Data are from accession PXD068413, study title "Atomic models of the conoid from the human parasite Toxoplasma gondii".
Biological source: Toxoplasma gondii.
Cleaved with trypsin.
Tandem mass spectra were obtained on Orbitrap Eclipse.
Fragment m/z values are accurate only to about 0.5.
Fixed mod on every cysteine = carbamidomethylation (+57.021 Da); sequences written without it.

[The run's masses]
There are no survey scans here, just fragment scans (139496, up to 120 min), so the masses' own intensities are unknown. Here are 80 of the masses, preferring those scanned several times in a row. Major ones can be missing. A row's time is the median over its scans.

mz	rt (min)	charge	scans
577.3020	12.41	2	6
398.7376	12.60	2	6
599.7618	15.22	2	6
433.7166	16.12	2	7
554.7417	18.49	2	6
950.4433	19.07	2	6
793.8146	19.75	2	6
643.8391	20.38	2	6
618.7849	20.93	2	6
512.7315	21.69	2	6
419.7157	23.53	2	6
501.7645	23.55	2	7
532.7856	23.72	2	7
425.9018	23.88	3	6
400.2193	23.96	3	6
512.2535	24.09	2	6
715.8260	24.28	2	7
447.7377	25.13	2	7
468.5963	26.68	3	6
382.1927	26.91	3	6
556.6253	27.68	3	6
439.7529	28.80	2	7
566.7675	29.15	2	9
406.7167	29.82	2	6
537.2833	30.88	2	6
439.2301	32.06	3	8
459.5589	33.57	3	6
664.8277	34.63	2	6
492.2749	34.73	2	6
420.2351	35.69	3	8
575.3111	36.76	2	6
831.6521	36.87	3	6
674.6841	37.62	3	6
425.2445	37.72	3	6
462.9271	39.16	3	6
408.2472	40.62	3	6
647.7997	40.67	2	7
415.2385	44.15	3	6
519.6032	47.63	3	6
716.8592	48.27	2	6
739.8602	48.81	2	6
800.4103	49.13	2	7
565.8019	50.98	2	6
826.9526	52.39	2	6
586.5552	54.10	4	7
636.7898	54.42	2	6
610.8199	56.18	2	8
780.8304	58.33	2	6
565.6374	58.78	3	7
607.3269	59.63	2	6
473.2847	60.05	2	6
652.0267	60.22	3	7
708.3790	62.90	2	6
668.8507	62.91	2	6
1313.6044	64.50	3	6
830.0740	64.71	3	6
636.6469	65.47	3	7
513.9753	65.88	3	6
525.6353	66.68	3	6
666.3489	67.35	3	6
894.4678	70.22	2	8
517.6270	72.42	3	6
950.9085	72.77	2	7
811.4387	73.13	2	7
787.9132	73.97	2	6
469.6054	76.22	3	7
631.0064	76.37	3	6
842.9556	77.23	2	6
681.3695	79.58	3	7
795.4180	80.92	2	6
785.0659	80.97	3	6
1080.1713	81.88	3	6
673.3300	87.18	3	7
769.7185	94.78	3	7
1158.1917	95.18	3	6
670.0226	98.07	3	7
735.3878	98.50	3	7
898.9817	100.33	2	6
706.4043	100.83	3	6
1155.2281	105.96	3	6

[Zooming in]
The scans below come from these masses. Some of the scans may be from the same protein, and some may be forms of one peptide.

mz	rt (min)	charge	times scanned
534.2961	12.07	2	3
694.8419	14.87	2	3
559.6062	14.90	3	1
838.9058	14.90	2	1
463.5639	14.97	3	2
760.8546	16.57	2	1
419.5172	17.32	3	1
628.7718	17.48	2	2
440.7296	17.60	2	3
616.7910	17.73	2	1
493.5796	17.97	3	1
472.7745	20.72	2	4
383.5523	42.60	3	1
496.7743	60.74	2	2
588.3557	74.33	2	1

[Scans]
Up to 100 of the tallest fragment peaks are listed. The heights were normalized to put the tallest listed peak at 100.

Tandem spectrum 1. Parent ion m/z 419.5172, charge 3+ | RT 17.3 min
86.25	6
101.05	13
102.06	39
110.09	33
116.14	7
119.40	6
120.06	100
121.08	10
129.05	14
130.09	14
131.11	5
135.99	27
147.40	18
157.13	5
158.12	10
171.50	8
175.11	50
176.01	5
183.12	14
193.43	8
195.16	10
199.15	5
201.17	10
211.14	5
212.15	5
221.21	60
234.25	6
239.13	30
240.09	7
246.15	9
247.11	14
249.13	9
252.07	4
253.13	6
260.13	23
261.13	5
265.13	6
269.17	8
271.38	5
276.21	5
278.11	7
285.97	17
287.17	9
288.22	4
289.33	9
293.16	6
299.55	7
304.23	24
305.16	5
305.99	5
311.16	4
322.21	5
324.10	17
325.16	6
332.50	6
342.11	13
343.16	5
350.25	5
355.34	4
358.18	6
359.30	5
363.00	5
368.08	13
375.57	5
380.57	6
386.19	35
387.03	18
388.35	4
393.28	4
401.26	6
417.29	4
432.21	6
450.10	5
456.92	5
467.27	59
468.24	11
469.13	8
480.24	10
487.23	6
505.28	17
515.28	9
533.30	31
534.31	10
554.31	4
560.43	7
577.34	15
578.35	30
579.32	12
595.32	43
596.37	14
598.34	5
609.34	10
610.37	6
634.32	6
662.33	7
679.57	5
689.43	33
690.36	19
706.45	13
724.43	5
Peak identities: 175.11 [y1], 304.23 [y2], 467.27 [y3], 595.32 [y4], 724.43 [y5], 239.13 [b2], 386.19 [b3], 533.30 [b4], 662.33 [b5], 157.13 [y1-H2O], 158.12 [y1-NH3], 577.34 [y4-H2O], 515.28 [b4-H2O], 211.14 [a2], 358.18 [a3], 110.09 [imm H], 120.06 [imm F], 135.99 [imm Y], 468.24 [y3 iso1], 534.31 [b4 iso1], 596.37 [y4 iso1]
Candidate peptides:
- HTM[+15.9949]FEQYER, probability 99%
From: Uncharacterized protein (TGME49_222350, S8GJP0)

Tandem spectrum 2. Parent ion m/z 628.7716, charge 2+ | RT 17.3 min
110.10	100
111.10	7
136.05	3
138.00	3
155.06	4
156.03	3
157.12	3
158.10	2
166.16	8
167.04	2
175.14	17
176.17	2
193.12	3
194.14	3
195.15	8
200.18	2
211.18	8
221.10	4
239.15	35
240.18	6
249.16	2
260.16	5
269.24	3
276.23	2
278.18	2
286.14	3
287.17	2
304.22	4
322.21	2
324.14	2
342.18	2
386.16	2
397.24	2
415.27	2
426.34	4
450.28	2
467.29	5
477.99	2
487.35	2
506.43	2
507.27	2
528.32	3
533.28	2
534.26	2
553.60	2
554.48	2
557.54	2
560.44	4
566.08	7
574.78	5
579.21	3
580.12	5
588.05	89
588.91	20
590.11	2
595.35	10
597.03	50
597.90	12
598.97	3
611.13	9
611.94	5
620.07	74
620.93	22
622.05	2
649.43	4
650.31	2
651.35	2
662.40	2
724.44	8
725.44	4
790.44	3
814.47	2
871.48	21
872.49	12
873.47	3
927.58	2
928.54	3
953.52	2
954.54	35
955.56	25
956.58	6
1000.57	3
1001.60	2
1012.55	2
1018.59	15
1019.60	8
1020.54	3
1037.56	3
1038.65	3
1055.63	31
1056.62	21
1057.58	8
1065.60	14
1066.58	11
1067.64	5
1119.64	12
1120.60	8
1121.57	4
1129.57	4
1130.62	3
Same neutral mass as scan 1, in a different charge state and at about the same time. Recurring here: scan 1's b3, b4, b5, y1, y2, y3, y4 and y5.
Peak identities: 175.14 [y1], 304.22 [y2], 467.29 [y3], 595.35 [y4], 724.44 [y5], 871.48 [y6], 1018.59 [y7], 1119.64 [y8], 239.15 [b2], 386.16 [b3], 533.28 [b4], 662.40 [b5], 790.44 [b6], 286.14 [y2-H2O], 450.28 [y3-NH3], 1000.57 [y7-H2O], 221.10 [b2-H2O], 1065.60 [b8-NH3], 211.18 [a2], 620.07 [precursor-H2O++], 136.05 [imm Y], 725.44 [y5 iso1], 872.49 [y6 iso1], 1001.60 [y7-H2O iso1], 1019.60 [y7 iso1], 1066.58 [b8-NH3 iso1], 1120.60 [y8 iso1]
Candidate peptides:
- HTM[+15.9949]FEQYER, probability 99%
From: Uncharacterized protein (TGME49_222350, S8GJP0)

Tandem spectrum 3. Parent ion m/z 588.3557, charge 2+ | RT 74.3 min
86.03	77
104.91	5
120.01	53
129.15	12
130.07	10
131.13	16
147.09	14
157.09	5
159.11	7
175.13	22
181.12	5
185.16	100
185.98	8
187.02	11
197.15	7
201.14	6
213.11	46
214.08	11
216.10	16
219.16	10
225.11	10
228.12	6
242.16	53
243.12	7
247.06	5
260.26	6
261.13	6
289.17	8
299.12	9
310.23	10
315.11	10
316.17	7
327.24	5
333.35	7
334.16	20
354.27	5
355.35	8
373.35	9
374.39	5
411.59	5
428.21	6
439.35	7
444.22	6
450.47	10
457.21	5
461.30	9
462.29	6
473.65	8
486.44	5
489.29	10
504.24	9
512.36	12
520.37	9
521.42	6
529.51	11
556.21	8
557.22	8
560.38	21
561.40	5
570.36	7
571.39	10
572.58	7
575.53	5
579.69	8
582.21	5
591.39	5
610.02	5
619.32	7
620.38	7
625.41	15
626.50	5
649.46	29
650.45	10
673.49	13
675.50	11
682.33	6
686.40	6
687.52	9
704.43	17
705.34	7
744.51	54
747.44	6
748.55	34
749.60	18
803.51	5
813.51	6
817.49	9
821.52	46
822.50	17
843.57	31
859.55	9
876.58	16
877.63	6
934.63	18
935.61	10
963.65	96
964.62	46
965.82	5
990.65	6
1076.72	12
Peak identities: 147.09 [y1], 260.26 [y2], 373.35 [y3], 520.37 [y4], 649.46 [y5], 748.55 [y6], 876.58 [y7], 963.65 [y8], 1076.72 [y9], 213.11 [b2], 428.21 [b4], 803.51 [b7], 129.15 [y1-H2O], 242.16 [y2-H2O], 355.35 [y3-H2O], 859.55 [y7-NH3], 185.16 [a2], 86.03 [imm L/I], 120.01 [imm F], 650.45 [y5 iso1], 749.60 [y6 iso1], 877.63 [y7 iso1], 964.62 [y8 iso1]
Candidate peptides:
- VLSQVEFLIK, probability 99%
From: Uncharacterized protein (TGME49_222350, S8GJP0)

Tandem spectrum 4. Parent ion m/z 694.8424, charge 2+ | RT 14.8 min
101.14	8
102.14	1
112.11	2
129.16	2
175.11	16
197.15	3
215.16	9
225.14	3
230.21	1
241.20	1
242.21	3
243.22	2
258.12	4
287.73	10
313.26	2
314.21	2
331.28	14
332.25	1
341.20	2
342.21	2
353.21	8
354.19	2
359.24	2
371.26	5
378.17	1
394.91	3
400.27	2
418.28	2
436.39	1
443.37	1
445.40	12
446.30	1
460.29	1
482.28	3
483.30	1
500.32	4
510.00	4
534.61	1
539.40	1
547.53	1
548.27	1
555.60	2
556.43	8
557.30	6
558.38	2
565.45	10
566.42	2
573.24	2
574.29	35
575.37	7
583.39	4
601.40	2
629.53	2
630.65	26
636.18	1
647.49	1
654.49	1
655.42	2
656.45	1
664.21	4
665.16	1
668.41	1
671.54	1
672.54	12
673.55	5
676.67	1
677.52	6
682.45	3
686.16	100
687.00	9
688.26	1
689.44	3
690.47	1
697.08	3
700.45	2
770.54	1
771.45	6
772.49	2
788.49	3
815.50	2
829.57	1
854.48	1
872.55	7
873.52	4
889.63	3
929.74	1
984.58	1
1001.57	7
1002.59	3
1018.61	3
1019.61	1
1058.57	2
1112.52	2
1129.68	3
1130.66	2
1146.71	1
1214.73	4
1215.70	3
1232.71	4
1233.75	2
Peak identities: 175.11 [y1], 331.28 [y2], 574.29 [y4], 689.44 [y5], 788.49 [y6], 394.91 [y6++], 889.63 [y7], 445.40 [y7++], 1018.61 [y8], 510.00 [y8++], 630.65 [y10++], 243.22 [b2], 371.26 [b3], 500.32 [b4], 601.40 [b5], 815.50 [b7], 1214.73 [b10], 314.21 [y2-NH3], 556.43 [y4-H2O], 771.45 [y6-NH3], 872.55 [y7-NH3], 1001.57 [y8-NH3], 225.14 [b2-H2O], 353.21 [b3-H2O], 482.28 [b4-H2O], 583.39 [b5-H2O], 682.45 [b6-H2O], 215.16 [a2], 686.16 [precursor-H2O++], 575.37 [y4 iso1], 690.47 [y5 iso1], 772.49 [y6-NH3 iso1], 873.52 [y7-NH3 iso1], 1002.59 [y8-NH3 iso1], 1019.61 [y8 iso1], 1215.70 [b10 iso1]
Candidate peptides:
- ELQETVDNERR, probability 99%
From: Uncharacterized protein (TGME49_222350, S8GJP0)

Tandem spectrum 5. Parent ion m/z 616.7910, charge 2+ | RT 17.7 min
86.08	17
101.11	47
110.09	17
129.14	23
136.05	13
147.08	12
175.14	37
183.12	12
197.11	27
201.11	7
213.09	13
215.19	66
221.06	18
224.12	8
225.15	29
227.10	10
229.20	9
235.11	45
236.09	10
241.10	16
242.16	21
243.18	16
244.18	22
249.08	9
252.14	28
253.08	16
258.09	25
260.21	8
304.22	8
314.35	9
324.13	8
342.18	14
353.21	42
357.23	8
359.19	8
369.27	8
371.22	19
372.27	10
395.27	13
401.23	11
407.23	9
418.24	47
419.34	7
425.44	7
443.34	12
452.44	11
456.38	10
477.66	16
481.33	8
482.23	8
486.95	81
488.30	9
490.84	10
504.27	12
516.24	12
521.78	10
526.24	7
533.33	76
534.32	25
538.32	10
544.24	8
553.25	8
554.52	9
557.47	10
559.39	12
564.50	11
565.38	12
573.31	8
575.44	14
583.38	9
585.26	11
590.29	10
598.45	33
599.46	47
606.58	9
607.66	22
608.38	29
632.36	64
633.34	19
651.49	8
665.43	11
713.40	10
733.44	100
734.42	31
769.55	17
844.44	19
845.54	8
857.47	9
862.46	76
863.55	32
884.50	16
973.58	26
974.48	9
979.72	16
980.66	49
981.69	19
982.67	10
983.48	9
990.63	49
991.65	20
Relative to scan 4, the neutral mass is about 156.10 Da lighter. Shared peaks include that scan's b2, b3 and y1. Shifted by that mass: that scan's y4 to 418.24 (y3 here), y5 to 533.33 (y4 here), y6 to 632.36 (y5 here), y7 to 733.44 (y6 here), y8 to 862.46 (y7 here).
Peak identities: 175.14 [y1], 304.22 [y2], 418.24 [y3], 533.33 [y4], 632.36 [y5], 733.44 [y6], 862.46 [y7], 990.63 [y8], 243.18 [b2], 371.22 [b3], 401.23 [y3-NH3], 516.24 [y4-NH3], 844.44 [y7-H2O], 225.15 [b2-H2O], 353.21 [b3-H2O], 482.23 [b4-H2O], 583.38 [b5-H2O], 215.19 [a2], 573.31 [a5], 86.08 [imm L/I], 419.34 [y3 iso1], 534.32 [y4 iso1], 633.34 [y5 iso1], 734.42 [y6 iso1], 845.54 [y7-H2O iso1], 863.55 [y7 iso1], 991.65 [y8 iso1]
Candidate peptides:
- ELQETVDNER, probability 99%
From: Uncharacterized protein (TGME49_222350, S8GJP0)

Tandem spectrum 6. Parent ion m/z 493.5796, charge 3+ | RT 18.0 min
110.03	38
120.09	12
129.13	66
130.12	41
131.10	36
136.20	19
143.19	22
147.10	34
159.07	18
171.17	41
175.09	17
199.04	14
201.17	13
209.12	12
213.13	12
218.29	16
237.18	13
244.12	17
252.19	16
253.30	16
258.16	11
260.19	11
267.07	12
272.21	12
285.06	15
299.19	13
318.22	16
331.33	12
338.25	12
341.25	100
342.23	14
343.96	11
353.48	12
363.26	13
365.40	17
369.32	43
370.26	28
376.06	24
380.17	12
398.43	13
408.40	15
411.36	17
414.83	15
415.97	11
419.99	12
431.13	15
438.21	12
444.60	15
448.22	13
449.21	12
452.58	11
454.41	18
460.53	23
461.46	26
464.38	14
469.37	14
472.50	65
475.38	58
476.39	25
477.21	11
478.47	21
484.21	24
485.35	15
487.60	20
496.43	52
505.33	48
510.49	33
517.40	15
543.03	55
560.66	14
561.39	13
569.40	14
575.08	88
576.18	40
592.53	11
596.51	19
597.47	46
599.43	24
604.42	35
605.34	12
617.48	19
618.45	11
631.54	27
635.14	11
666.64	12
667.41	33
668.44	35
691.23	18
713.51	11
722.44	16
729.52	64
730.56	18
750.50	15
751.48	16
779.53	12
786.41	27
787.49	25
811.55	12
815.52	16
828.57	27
Peak identities: 147.10 [y1], 218.29 [y2], 331.33 [y3], 460.53 [y4], 597.47 [y5], 448.22 [b3], 505.33 [b4], 604.42 [b5], 751.48 [b6], 510.49 [b8++], 575.08 [b9++], 631.54 [b10++], 129.13 [a1 or y1-H2O], 110.03 [imm H], 136.20 [imm Y], 605.34 [b5 iso1]
Candidate peptides:
- RQYGVM[+15.9949]MHEIAK, probability 90%
- RQYGVMM[+15.9949]HEIAK, probability 10%
Positional isomers that this scan does not fully resolve.
From: Uncharacterized protein (TGME49_222350, S8GJP0)

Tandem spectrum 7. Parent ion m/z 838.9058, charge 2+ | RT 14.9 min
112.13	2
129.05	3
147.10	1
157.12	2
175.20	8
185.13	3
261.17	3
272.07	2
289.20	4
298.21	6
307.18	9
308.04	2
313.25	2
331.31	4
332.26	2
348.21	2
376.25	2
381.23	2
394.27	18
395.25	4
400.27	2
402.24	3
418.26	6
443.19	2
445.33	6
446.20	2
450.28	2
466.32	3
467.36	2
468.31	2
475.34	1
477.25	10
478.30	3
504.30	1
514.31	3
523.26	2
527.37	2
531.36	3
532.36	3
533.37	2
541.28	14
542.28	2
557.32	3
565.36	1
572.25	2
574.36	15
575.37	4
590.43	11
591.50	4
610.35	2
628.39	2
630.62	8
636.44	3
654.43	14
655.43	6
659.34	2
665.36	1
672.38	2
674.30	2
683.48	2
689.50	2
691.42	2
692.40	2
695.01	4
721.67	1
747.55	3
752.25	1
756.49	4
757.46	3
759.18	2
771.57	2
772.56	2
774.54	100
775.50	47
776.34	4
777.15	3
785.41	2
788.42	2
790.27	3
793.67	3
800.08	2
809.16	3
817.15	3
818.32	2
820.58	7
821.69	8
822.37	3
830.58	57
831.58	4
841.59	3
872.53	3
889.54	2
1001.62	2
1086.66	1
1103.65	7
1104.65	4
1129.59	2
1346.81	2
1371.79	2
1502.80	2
Relative to scan 4, the neutral mass is about 288.13 Da heavier. Shared peaks include scan 4's y1, y2 and y4. Moved by the same mass: scan 4's b2 to 531.36 (b4 here), b7 to 1103.65 (b9 here), b10 to 1502.80 (b12 here).
Peak identities: 175.20 [y1], 331.31 [y2], 574.36 [y4], 695.01 [y11++], 289.20 [b2], 418.26 [b3], 531.36 [b4], 1103.65 [b9], 1502.80 [b12], 557.32 [y4-NH3], 672.38 [y5-NH3], 1129.59 [y9-NH3], 400.27 [b3-H2O], 514.31 [b4-NH3], 261.17 [a2], 575.37 [y4 iso1], 1104.65 [b9 iso1]
Candidate peptides:
- CKELQETVDNERR, probability 99%
From: Uncharacterized protein (TGME49_222350, S8GJP0)

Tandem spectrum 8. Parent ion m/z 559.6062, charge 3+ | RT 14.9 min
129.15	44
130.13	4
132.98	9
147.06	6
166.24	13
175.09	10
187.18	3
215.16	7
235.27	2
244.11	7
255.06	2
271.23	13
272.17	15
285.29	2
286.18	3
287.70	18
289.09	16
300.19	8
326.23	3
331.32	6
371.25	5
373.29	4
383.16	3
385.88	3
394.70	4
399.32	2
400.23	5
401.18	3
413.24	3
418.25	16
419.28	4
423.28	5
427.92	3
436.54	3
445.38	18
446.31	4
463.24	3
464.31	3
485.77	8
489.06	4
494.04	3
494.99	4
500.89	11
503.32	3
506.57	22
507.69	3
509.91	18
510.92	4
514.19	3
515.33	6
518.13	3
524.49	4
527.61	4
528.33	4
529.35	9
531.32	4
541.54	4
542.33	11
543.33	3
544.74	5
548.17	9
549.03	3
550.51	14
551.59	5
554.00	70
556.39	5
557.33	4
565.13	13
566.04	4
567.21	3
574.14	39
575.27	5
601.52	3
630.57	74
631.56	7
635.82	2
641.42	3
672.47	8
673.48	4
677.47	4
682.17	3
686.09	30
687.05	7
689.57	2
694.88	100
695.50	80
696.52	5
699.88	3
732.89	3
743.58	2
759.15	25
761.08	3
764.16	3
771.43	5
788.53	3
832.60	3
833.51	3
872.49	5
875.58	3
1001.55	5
Same neutral mass as scan 7, at another charge and at about the same time. Recurring here: that scan's b2, b3, b4, y1, y2 and y11++.
Peak identities: 175.09 [y1], 331.32 [y2], 166.24 [y2++], 287.70 [y4++], 509.91 [y8++], 630.57 [y10++], 694.88 [y11++], 759.15 [y12++], 506.57 [y12+++], 289.09 [b2], 418.25 [b3], 531.32 [b4], 686.09 [y11-H2O++], 271.23 [b2-H2O], 272.17 [b2-NH3], 132.98 [a1], 445.38 [y7++ or b7++], 574.14 [y4 or y9++], 554.00 [precursor-H2O+++], 419.28 [b3 iso1]
Candidate peptides:
- CKELQETVDNERR, probability 99%
From: Uncharacterized protein (TGME49_222350, S8GJP0)

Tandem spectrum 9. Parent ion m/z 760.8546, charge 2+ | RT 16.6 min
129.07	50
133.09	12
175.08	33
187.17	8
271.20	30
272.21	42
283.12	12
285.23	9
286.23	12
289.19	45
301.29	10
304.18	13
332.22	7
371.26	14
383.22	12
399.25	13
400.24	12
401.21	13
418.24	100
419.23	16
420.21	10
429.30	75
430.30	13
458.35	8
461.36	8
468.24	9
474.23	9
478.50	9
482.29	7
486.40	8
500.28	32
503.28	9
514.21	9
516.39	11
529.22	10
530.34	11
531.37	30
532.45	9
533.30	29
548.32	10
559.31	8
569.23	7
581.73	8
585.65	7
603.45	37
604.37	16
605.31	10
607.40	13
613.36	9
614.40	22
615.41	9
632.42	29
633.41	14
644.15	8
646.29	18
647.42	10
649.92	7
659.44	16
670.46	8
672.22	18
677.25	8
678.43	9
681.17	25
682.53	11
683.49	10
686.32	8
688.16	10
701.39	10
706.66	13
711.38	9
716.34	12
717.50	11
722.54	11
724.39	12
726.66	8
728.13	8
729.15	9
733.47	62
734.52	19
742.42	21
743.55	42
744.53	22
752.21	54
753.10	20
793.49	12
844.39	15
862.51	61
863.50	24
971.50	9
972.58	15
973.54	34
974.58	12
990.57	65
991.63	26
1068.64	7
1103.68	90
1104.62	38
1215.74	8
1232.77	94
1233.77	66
Relative to scan 8, the neutral mass is about 156.10 Da lighter. Recurring here: scan 8's b2, b4 and y1. Shifted by that mass, divided by the ion's charge: scan 8's y12++ to 681.17 (y11++ here).
Peak identities: 175.08 [y1], 304.18 [y2], 533.30 [y4], 632.42 [y5], 733.47 [y6], 862.51 [y7], 990.57 [y8], 1103.68 [y9], 1232.77 [y10], 681.17 [y11++], 289.19 [b2], 531.37 [b4], 659.44 [b5], 286.23 [y2-H2O], 614.40 [y5-H2O], 972.58 [y8-H2O], 973.54 [y8-NH3], 271.20 [b2-H2O], 272.21 [b2-NH3], 133.09 [a1], 503.28 [a4], 401.21 [b3-NH3 or y3-NH3], 418.24 [b3 or y3], 752.21 [precursor-H2O++], 532.45 [b4 iso1], 633.41 [y5 iso1], 734.52 [y6 iso1], 863.50 [y7 iso1], 974.58 [y8-NH3 iso1], 991.63 [y8 iso1], 1104.62 [y9 iso1], 1233.77 [y10 iso1]
Candidate peptides:
- CKELQETVDNER, probability 99%
From: Uncharacterized protein (TGME49_222350, S8GJP0)

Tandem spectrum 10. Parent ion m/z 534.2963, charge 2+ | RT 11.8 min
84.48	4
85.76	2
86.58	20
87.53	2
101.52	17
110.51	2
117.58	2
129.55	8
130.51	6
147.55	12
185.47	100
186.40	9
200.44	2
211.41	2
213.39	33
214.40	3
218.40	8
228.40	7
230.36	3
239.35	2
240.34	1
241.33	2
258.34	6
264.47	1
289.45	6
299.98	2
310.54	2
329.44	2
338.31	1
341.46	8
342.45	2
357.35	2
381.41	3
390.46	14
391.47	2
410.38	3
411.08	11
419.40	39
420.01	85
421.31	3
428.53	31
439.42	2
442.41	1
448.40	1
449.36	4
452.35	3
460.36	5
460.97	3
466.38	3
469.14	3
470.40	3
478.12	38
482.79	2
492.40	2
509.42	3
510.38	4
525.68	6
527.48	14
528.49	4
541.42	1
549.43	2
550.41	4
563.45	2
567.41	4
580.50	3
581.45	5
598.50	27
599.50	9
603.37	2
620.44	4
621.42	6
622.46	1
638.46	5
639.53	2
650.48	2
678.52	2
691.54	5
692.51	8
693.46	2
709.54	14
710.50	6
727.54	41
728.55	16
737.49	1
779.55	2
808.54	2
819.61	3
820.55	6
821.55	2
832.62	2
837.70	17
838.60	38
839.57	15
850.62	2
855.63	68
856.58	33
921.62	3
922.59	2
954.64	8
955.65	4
Peak identities: 218.40 [y2], 289.45 [y3], 390.46 [y4], 527.48 [y5], 598.50 [y6], 727.54 [y7], 855.63 [y8], 428.53 [y8++], 954.64 [y9], 478.12 [y9++], 213.39 [b2], 341.46 [b3], 470.40 [b4], 678.52 [b6], 779.55 [b7], 850.62 [b8], 921.62 [b9], 509.42 [y5-H2O], 580.50 [y6-H2O], 581.45 [y6-NH3], 709.54 [y7-H2O], 837.70 [y8-H2O], 838.60 [y8-NH3], 419.40 [y8-H2O++], 452.35 [b4-H2O], 185.47 [a2], 391.47 [y4 iso1], 528.49 [y5 iso1], 599.50 [y6 iso1], 728.55 [y7 iso1], 839.57 [y8-NH3 iso1], 856.58 [y8 iso1], 922.59 [b9 iso1], 955.65 [y9 iso1]
Candidate peptides:
- LVQEAHTAAK, probability 99%
From: Uncharacterized protein (TGME49_222350, S8GJP0)

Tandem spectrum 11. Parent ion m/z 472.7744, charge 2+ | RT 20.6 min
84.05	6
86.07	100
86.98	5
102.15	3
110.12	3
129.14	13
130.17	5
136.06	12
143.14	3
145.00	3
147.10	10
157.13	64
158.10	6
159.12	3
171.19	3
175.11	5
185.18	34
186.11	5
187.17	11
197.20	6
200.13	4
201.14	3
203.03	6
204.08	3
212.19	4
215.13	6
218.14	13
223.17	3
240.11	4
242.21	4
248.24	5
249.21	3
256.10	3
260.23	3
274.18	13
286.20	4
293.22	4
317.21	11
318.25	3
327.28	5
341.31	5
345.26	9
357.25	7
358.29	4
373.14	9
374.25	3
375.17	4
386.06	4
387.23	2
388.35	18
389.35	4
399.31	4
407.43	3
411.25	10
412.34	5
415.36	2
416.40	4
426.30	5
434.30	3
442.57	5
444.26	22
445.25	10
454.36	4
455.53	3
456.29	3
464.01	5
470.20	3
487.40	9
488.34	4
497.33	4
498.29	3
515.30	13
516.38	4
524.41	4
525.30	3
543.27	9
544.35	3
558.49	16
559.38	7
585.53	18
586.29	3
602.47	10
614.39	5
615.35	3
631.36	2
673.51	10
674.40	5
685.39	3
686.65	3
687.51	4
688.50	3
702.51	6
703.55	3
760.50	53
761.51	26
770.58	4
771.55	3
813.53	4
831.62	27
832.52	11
Peak identities: 147.10 [y1], 218.14 [y2], 317.21 [y3], 388.35 [y4], 487.40 [y5], 558.49 [y6], 673.51 [y7], 760.50 [y8], 831.62 [y9], 185.18 [b2], 129.14 [y1-H2O], 813.53 [y9-H2O], 157.13 [a2], 389.35 [y4 iso1], 488.34 [y5 iso1], 559.38 [y6 iso1], 674.40 [y7 iso1], 761.51 [y8 iso1], 832.52 [y9 iso1]
Candidate peptides:
- LASDAVAVAK, probability 99%
From: Uncharacterized protein (TGME49_222350, S8GJP0)

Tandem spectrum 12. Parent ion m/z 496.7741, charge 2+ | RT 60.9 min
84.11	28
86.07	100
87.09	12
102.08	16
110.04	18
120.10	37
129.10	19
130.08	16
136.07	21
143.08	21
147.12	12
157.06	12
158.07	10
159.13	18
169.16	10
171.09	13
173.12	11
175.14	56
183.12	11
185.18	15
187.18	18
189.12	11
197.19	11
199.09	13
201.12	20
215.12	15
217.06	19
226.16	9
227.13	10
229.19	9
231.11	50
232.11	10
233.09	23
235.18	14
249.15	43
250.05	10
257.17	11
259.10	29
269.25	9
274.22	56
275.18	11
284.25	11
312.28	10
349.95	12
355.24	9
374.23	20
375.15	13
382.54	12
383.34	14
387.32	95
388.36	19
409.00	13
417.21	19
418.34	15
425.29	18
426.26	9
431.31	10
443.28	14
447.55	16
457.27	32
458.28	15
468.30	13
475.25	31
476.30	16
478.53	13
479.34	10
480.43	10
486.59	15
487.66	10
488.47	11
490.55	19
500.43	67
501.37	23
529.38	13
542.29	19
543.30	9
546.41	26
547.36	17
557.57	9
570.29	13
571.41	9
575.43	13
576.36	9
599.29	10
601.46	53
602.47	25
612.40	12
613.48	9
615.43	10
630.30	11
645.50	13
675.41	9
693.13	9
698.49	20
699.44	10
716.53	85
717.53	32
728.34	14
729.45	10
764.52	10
Peak identities: 175.14 [y1], 274.22 [y2], 387.32 [y3], 500.43 [y4], 601.46 [y5], 716.53 [y6], 257.17 [y2-NH3], 374.23 [b3-H2O], 475.25 [b4-H2O], 102.08 [a1], 249.15 [a2], 86.07 [imm L/I], 120.10 [imm F], 388.36 [y3 iso1], 501.37 [y4 iso1], 602.47 [y5 iso1], 717.53 [y6 iso1]
Candidate peptides:
- EFDTLIVR, probability 99%
From: Uncharacterized protein (TGME49_222350, S8GJP0)

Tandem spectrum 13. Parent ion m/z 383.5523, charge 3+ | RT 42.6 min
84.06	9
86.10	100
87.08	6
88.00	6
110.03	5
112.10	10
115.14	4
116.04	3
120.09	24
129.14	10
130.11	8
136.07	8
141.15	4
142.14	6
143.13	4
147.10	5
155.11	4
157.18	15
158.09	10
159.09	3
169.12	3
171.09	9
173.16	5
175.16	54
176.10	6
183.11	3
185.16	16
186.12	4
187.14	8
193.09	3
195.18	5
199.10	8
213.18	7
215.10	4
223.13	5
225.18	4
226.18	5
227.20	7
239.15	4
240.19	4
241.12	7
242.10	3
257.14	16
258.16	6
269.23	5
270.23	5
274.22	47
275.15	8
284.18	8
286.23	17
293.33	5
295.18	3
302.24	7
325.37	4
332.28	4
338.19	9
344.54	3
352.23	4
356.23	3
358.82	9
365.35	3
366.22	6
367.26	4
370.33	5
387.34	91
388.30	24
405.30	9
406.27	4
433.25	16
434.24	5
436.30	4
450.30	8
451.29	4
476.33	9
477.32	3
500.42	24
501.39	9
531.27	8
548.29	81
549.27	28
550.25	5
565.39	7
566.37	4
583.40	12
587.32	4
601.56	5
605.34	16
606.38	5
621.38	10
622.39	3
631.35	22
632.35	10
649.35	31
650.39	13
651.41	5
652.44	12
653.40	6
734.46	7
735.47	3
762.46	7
Compared with scan 12, the neutral mass is about 156.10 Da heavier. The peaks in common include scan 12's y1, y2, y3 and y4.
Peak identities: 175.16 [y1], 274.22 [y2], 387.34 [y3], 500.42 [y4], 358.82 [y6++], 286.23 [b2], 433.25 [b3], 548.29 [b4], 649.35 [b5], 762.46 [b6], 157.18 [y1-H2O], 583.40 [y5-H2O], 531.27 [b4-NH3], 631.35 [b5-H2O], 129.14 [a1], 405.30 [a3], 86.10 [imm L/I], 120.09 [imm F], 388.30 [y3 iso1], 434.24 [b3 iso1], 501.39 [y4 iso1], 549.27 [b4 iso1], 632.35 [b5-H2O iso1], 650.39 [b5 iso1]
Candidate peptides:
- REFDTLIVR, probability 99%
From: Uncharacterized protein (TGME49_222350, S8GJP0)

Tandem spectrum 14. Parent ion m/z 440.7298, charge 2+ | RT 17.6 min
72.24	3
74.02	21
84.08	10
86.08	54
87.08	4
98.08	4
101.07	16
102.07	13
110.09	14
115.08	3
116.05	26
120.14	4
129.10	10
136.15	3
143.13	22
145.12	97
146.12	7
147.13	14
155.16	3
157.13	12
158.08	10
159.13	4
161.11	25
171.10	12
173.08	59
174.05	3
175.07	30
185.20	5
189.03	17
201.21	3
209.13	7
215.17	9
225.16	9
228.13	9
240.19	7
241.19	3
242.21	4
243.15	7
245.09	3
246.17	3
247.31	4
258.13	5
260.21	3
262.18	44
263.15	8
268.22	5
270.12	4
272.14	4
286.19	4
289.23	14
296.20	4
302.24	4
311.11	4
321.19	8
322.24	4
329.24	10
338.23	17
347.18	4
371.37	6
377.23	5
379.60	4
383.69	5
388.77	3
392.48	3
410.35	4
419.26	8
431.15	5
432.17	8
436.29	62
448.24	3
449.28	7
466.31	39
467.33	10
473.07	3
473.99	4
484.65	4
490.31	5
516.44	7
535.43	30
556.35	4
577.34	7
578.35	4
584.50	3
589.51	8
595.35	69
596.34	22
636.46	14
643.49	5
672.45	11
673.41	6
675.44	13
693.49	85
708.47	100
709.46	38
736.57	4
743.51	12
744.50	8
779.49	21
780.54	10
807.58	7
Peak identities: 175.07 [y1], 338.23 [y2], 466.31 [y3], 595.35 [y4], 708.47 [y5], 779.49 [y6], 173.08 [b2], 286.19 [b3], 157.13 [y1-H2O], 321.19 [y2-NH3], 448.24 [y3-H2O], 449.28 [y3-NH3], 577.34 [y4-H2O], 155.16 [b2-H2O], 268.22 [b3-H2O], 74.02 [a1], 145.12 [a2], 86.08 [imm L/I], 136.15 [imm Y], 467.33 [y3 iso1], 596.34 [y4 iso1], 709.46 [y5 iso1], 780.54 [y6 iso1]
Candidate peptides:
- TALEQYR, probability 99%
From: Uncharacterized protein (TGME49_222350, S8GJP0)

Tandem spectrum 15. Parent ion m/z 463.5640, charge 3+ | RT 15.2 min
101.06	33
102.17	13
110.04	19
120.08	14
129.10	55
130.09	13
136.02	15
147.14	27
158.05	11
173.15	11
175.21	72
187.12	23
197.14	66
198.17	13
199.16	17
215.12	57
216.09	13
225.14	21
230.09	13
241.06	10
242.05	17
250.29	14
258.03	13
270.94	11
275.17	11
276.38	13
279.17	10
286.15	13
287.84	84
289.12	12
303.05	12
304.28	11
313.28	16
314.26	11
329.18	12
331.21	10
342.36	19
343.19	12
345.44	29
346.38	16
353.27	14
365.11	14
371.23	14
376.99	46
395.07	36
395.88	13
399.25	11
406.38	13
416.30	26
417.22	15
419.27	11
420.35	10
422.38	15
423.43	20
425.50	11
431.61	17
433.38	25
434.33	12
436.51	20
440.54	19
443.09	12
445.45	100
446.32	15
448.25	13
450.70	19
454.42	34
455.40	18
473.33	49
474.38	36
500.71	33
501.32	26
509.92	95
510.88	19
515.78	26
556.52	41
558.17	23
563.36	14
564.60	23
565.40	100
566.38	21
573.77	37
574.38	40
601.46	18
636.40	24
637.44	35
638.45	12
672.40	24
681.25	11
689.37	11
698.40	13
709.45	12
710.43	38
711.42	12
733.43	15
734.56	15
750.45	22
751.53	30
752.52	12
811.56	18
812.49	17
Same neutral mass as scan 4, at another charge and at about the same time. The peaks in common include that scan's b5, y1, y2, y4, y5, y6++, y7++ and y8++.
Peak identities: 175.21 [y1], 331.21 [y2], 574.38 [y4], 287.84 [y4++], 689.37 [y5], 345.44 [y5++], 395.07 [y6++], 445.45 [y7++], 509.92 [y8++], 573.77 [y9++], 371.23 [b3], 601.46 [b5], 215.12 [a2]
Candidate peptides:
- ELQETVDNERR, probability 99%
From: Uncharacterized protein (TGME49_222350, S8GJP0)

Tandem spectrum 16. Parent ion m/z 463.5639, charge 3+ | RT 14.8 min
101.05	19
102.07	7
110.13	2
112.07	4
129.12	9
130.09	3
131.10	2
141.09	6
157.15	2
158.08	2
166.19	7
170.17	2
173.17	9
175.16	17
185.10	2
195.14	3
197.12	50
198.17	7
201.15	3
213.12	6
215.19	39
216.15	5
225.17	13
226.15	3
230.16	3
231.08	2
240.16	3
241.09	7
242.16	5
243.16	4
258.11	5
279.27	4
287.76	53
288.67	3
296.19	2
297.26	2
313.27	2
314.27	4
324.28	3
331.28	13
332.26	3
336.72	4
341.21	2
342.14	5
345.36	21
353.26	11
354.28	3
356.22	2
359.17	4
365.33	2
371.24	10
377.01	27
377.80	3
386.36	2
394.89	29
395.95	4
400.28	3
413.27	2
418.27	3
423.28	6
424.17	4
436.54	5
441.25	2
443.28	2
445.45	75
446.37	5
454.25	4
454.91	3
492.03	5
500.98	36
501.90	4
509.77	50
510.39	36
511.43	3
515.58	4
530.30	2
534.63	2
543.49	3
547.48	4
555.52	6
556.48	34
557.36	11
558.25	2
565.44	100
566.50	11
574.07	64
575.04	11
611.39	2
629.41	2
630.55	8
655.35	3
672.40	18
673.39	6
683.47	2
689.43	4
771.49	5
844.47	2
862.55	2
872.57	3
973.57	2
Same precursor as scan 15 and at about the same time. The peaks in common include scan 15's y2, y4++, y5, y5++, y6++, y7++, y8++ and y9++.
Peak identities: 175.16 [y1], 331.28 [y2], 287.76 [y4++], 689.43 [y5], 345.36 [y5++], 394.89 [y6++], 445.45 [y7++], 509.77 [y8++], 574.07 [y9++], 371.24 [b3], 500.98 [y8-H2O++], 377.01 [y9-H2O+++], 225.17 [b2-H2O], 353.26 [b3-H2O], 215.19 [a2], 672.40 [y5-NH3 or a6]
Candidate peptides:
- ELQETVDNERR, probability 99%
From: Uncharacterized protein (TGME49_222350, S8GJP0)

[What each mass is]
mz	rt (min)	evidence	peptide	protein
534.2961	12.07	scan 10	LVQEAHTAAK	Uncharacterized protein (S8GJP0)
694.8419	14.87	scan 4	ELQETVDNERR	Uncharacterized protein (S8GJP0)
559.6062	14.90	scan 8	CKELQETVDNERR	Uncharacterized protein (S8GJP0)
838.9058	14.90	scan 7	CKELQETVDNERR	Uncharacterized protein (S8GJP0)
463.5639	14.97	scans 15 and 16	ELQETVDNERR	Uncharacterized protein (S8GJP0)
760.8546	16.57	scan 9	CKELQETVDNER	Uncharacterized protein (S8GJP0)
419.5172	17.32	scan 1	HTM[+15.9949]FEQYER	Uncharacterized protein (S8GJP0)
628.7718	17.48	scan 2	HTM[+15.9949]FEQYER	Uncharacterized protein (S8GJP0)
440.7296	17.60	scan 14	TALEQYR	Uncharacterized protein (S8GJP0)
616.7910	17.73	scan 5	ELQETVDNER	Uncharacterized protein (S8GJP0)
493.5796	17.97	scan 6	RQYGVM[+15.9949]MHEIAK (site uncertain)	Uncharacterized protein (S8GJP0)
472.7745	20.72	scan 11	LASDAVAVAK	Uncharacterized protein (S8GJP0)
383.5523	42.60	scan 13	REFDTLIVR	Uncharacterized protein (S8GJP0)
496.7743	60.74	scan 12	EFDTLIVR	Uncharacterized protein (S8GJP0)
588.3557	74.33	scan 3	VLSQVEFLIK	Uncharacterized protein (S8GJP0)

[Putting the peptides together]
- Scans 1, 2, 3, 4, 5, 6, 7, 8, 9, 10, 11, 12, 13, 14, 15 and 16: 12 peptides of Uncharacterized protein (TGME49_222350, S8GJP0). These scans cover residues 169-177, 197-206, 211-220, 254-260, 262-271, 281-301 and 326-337 of its 410 residues.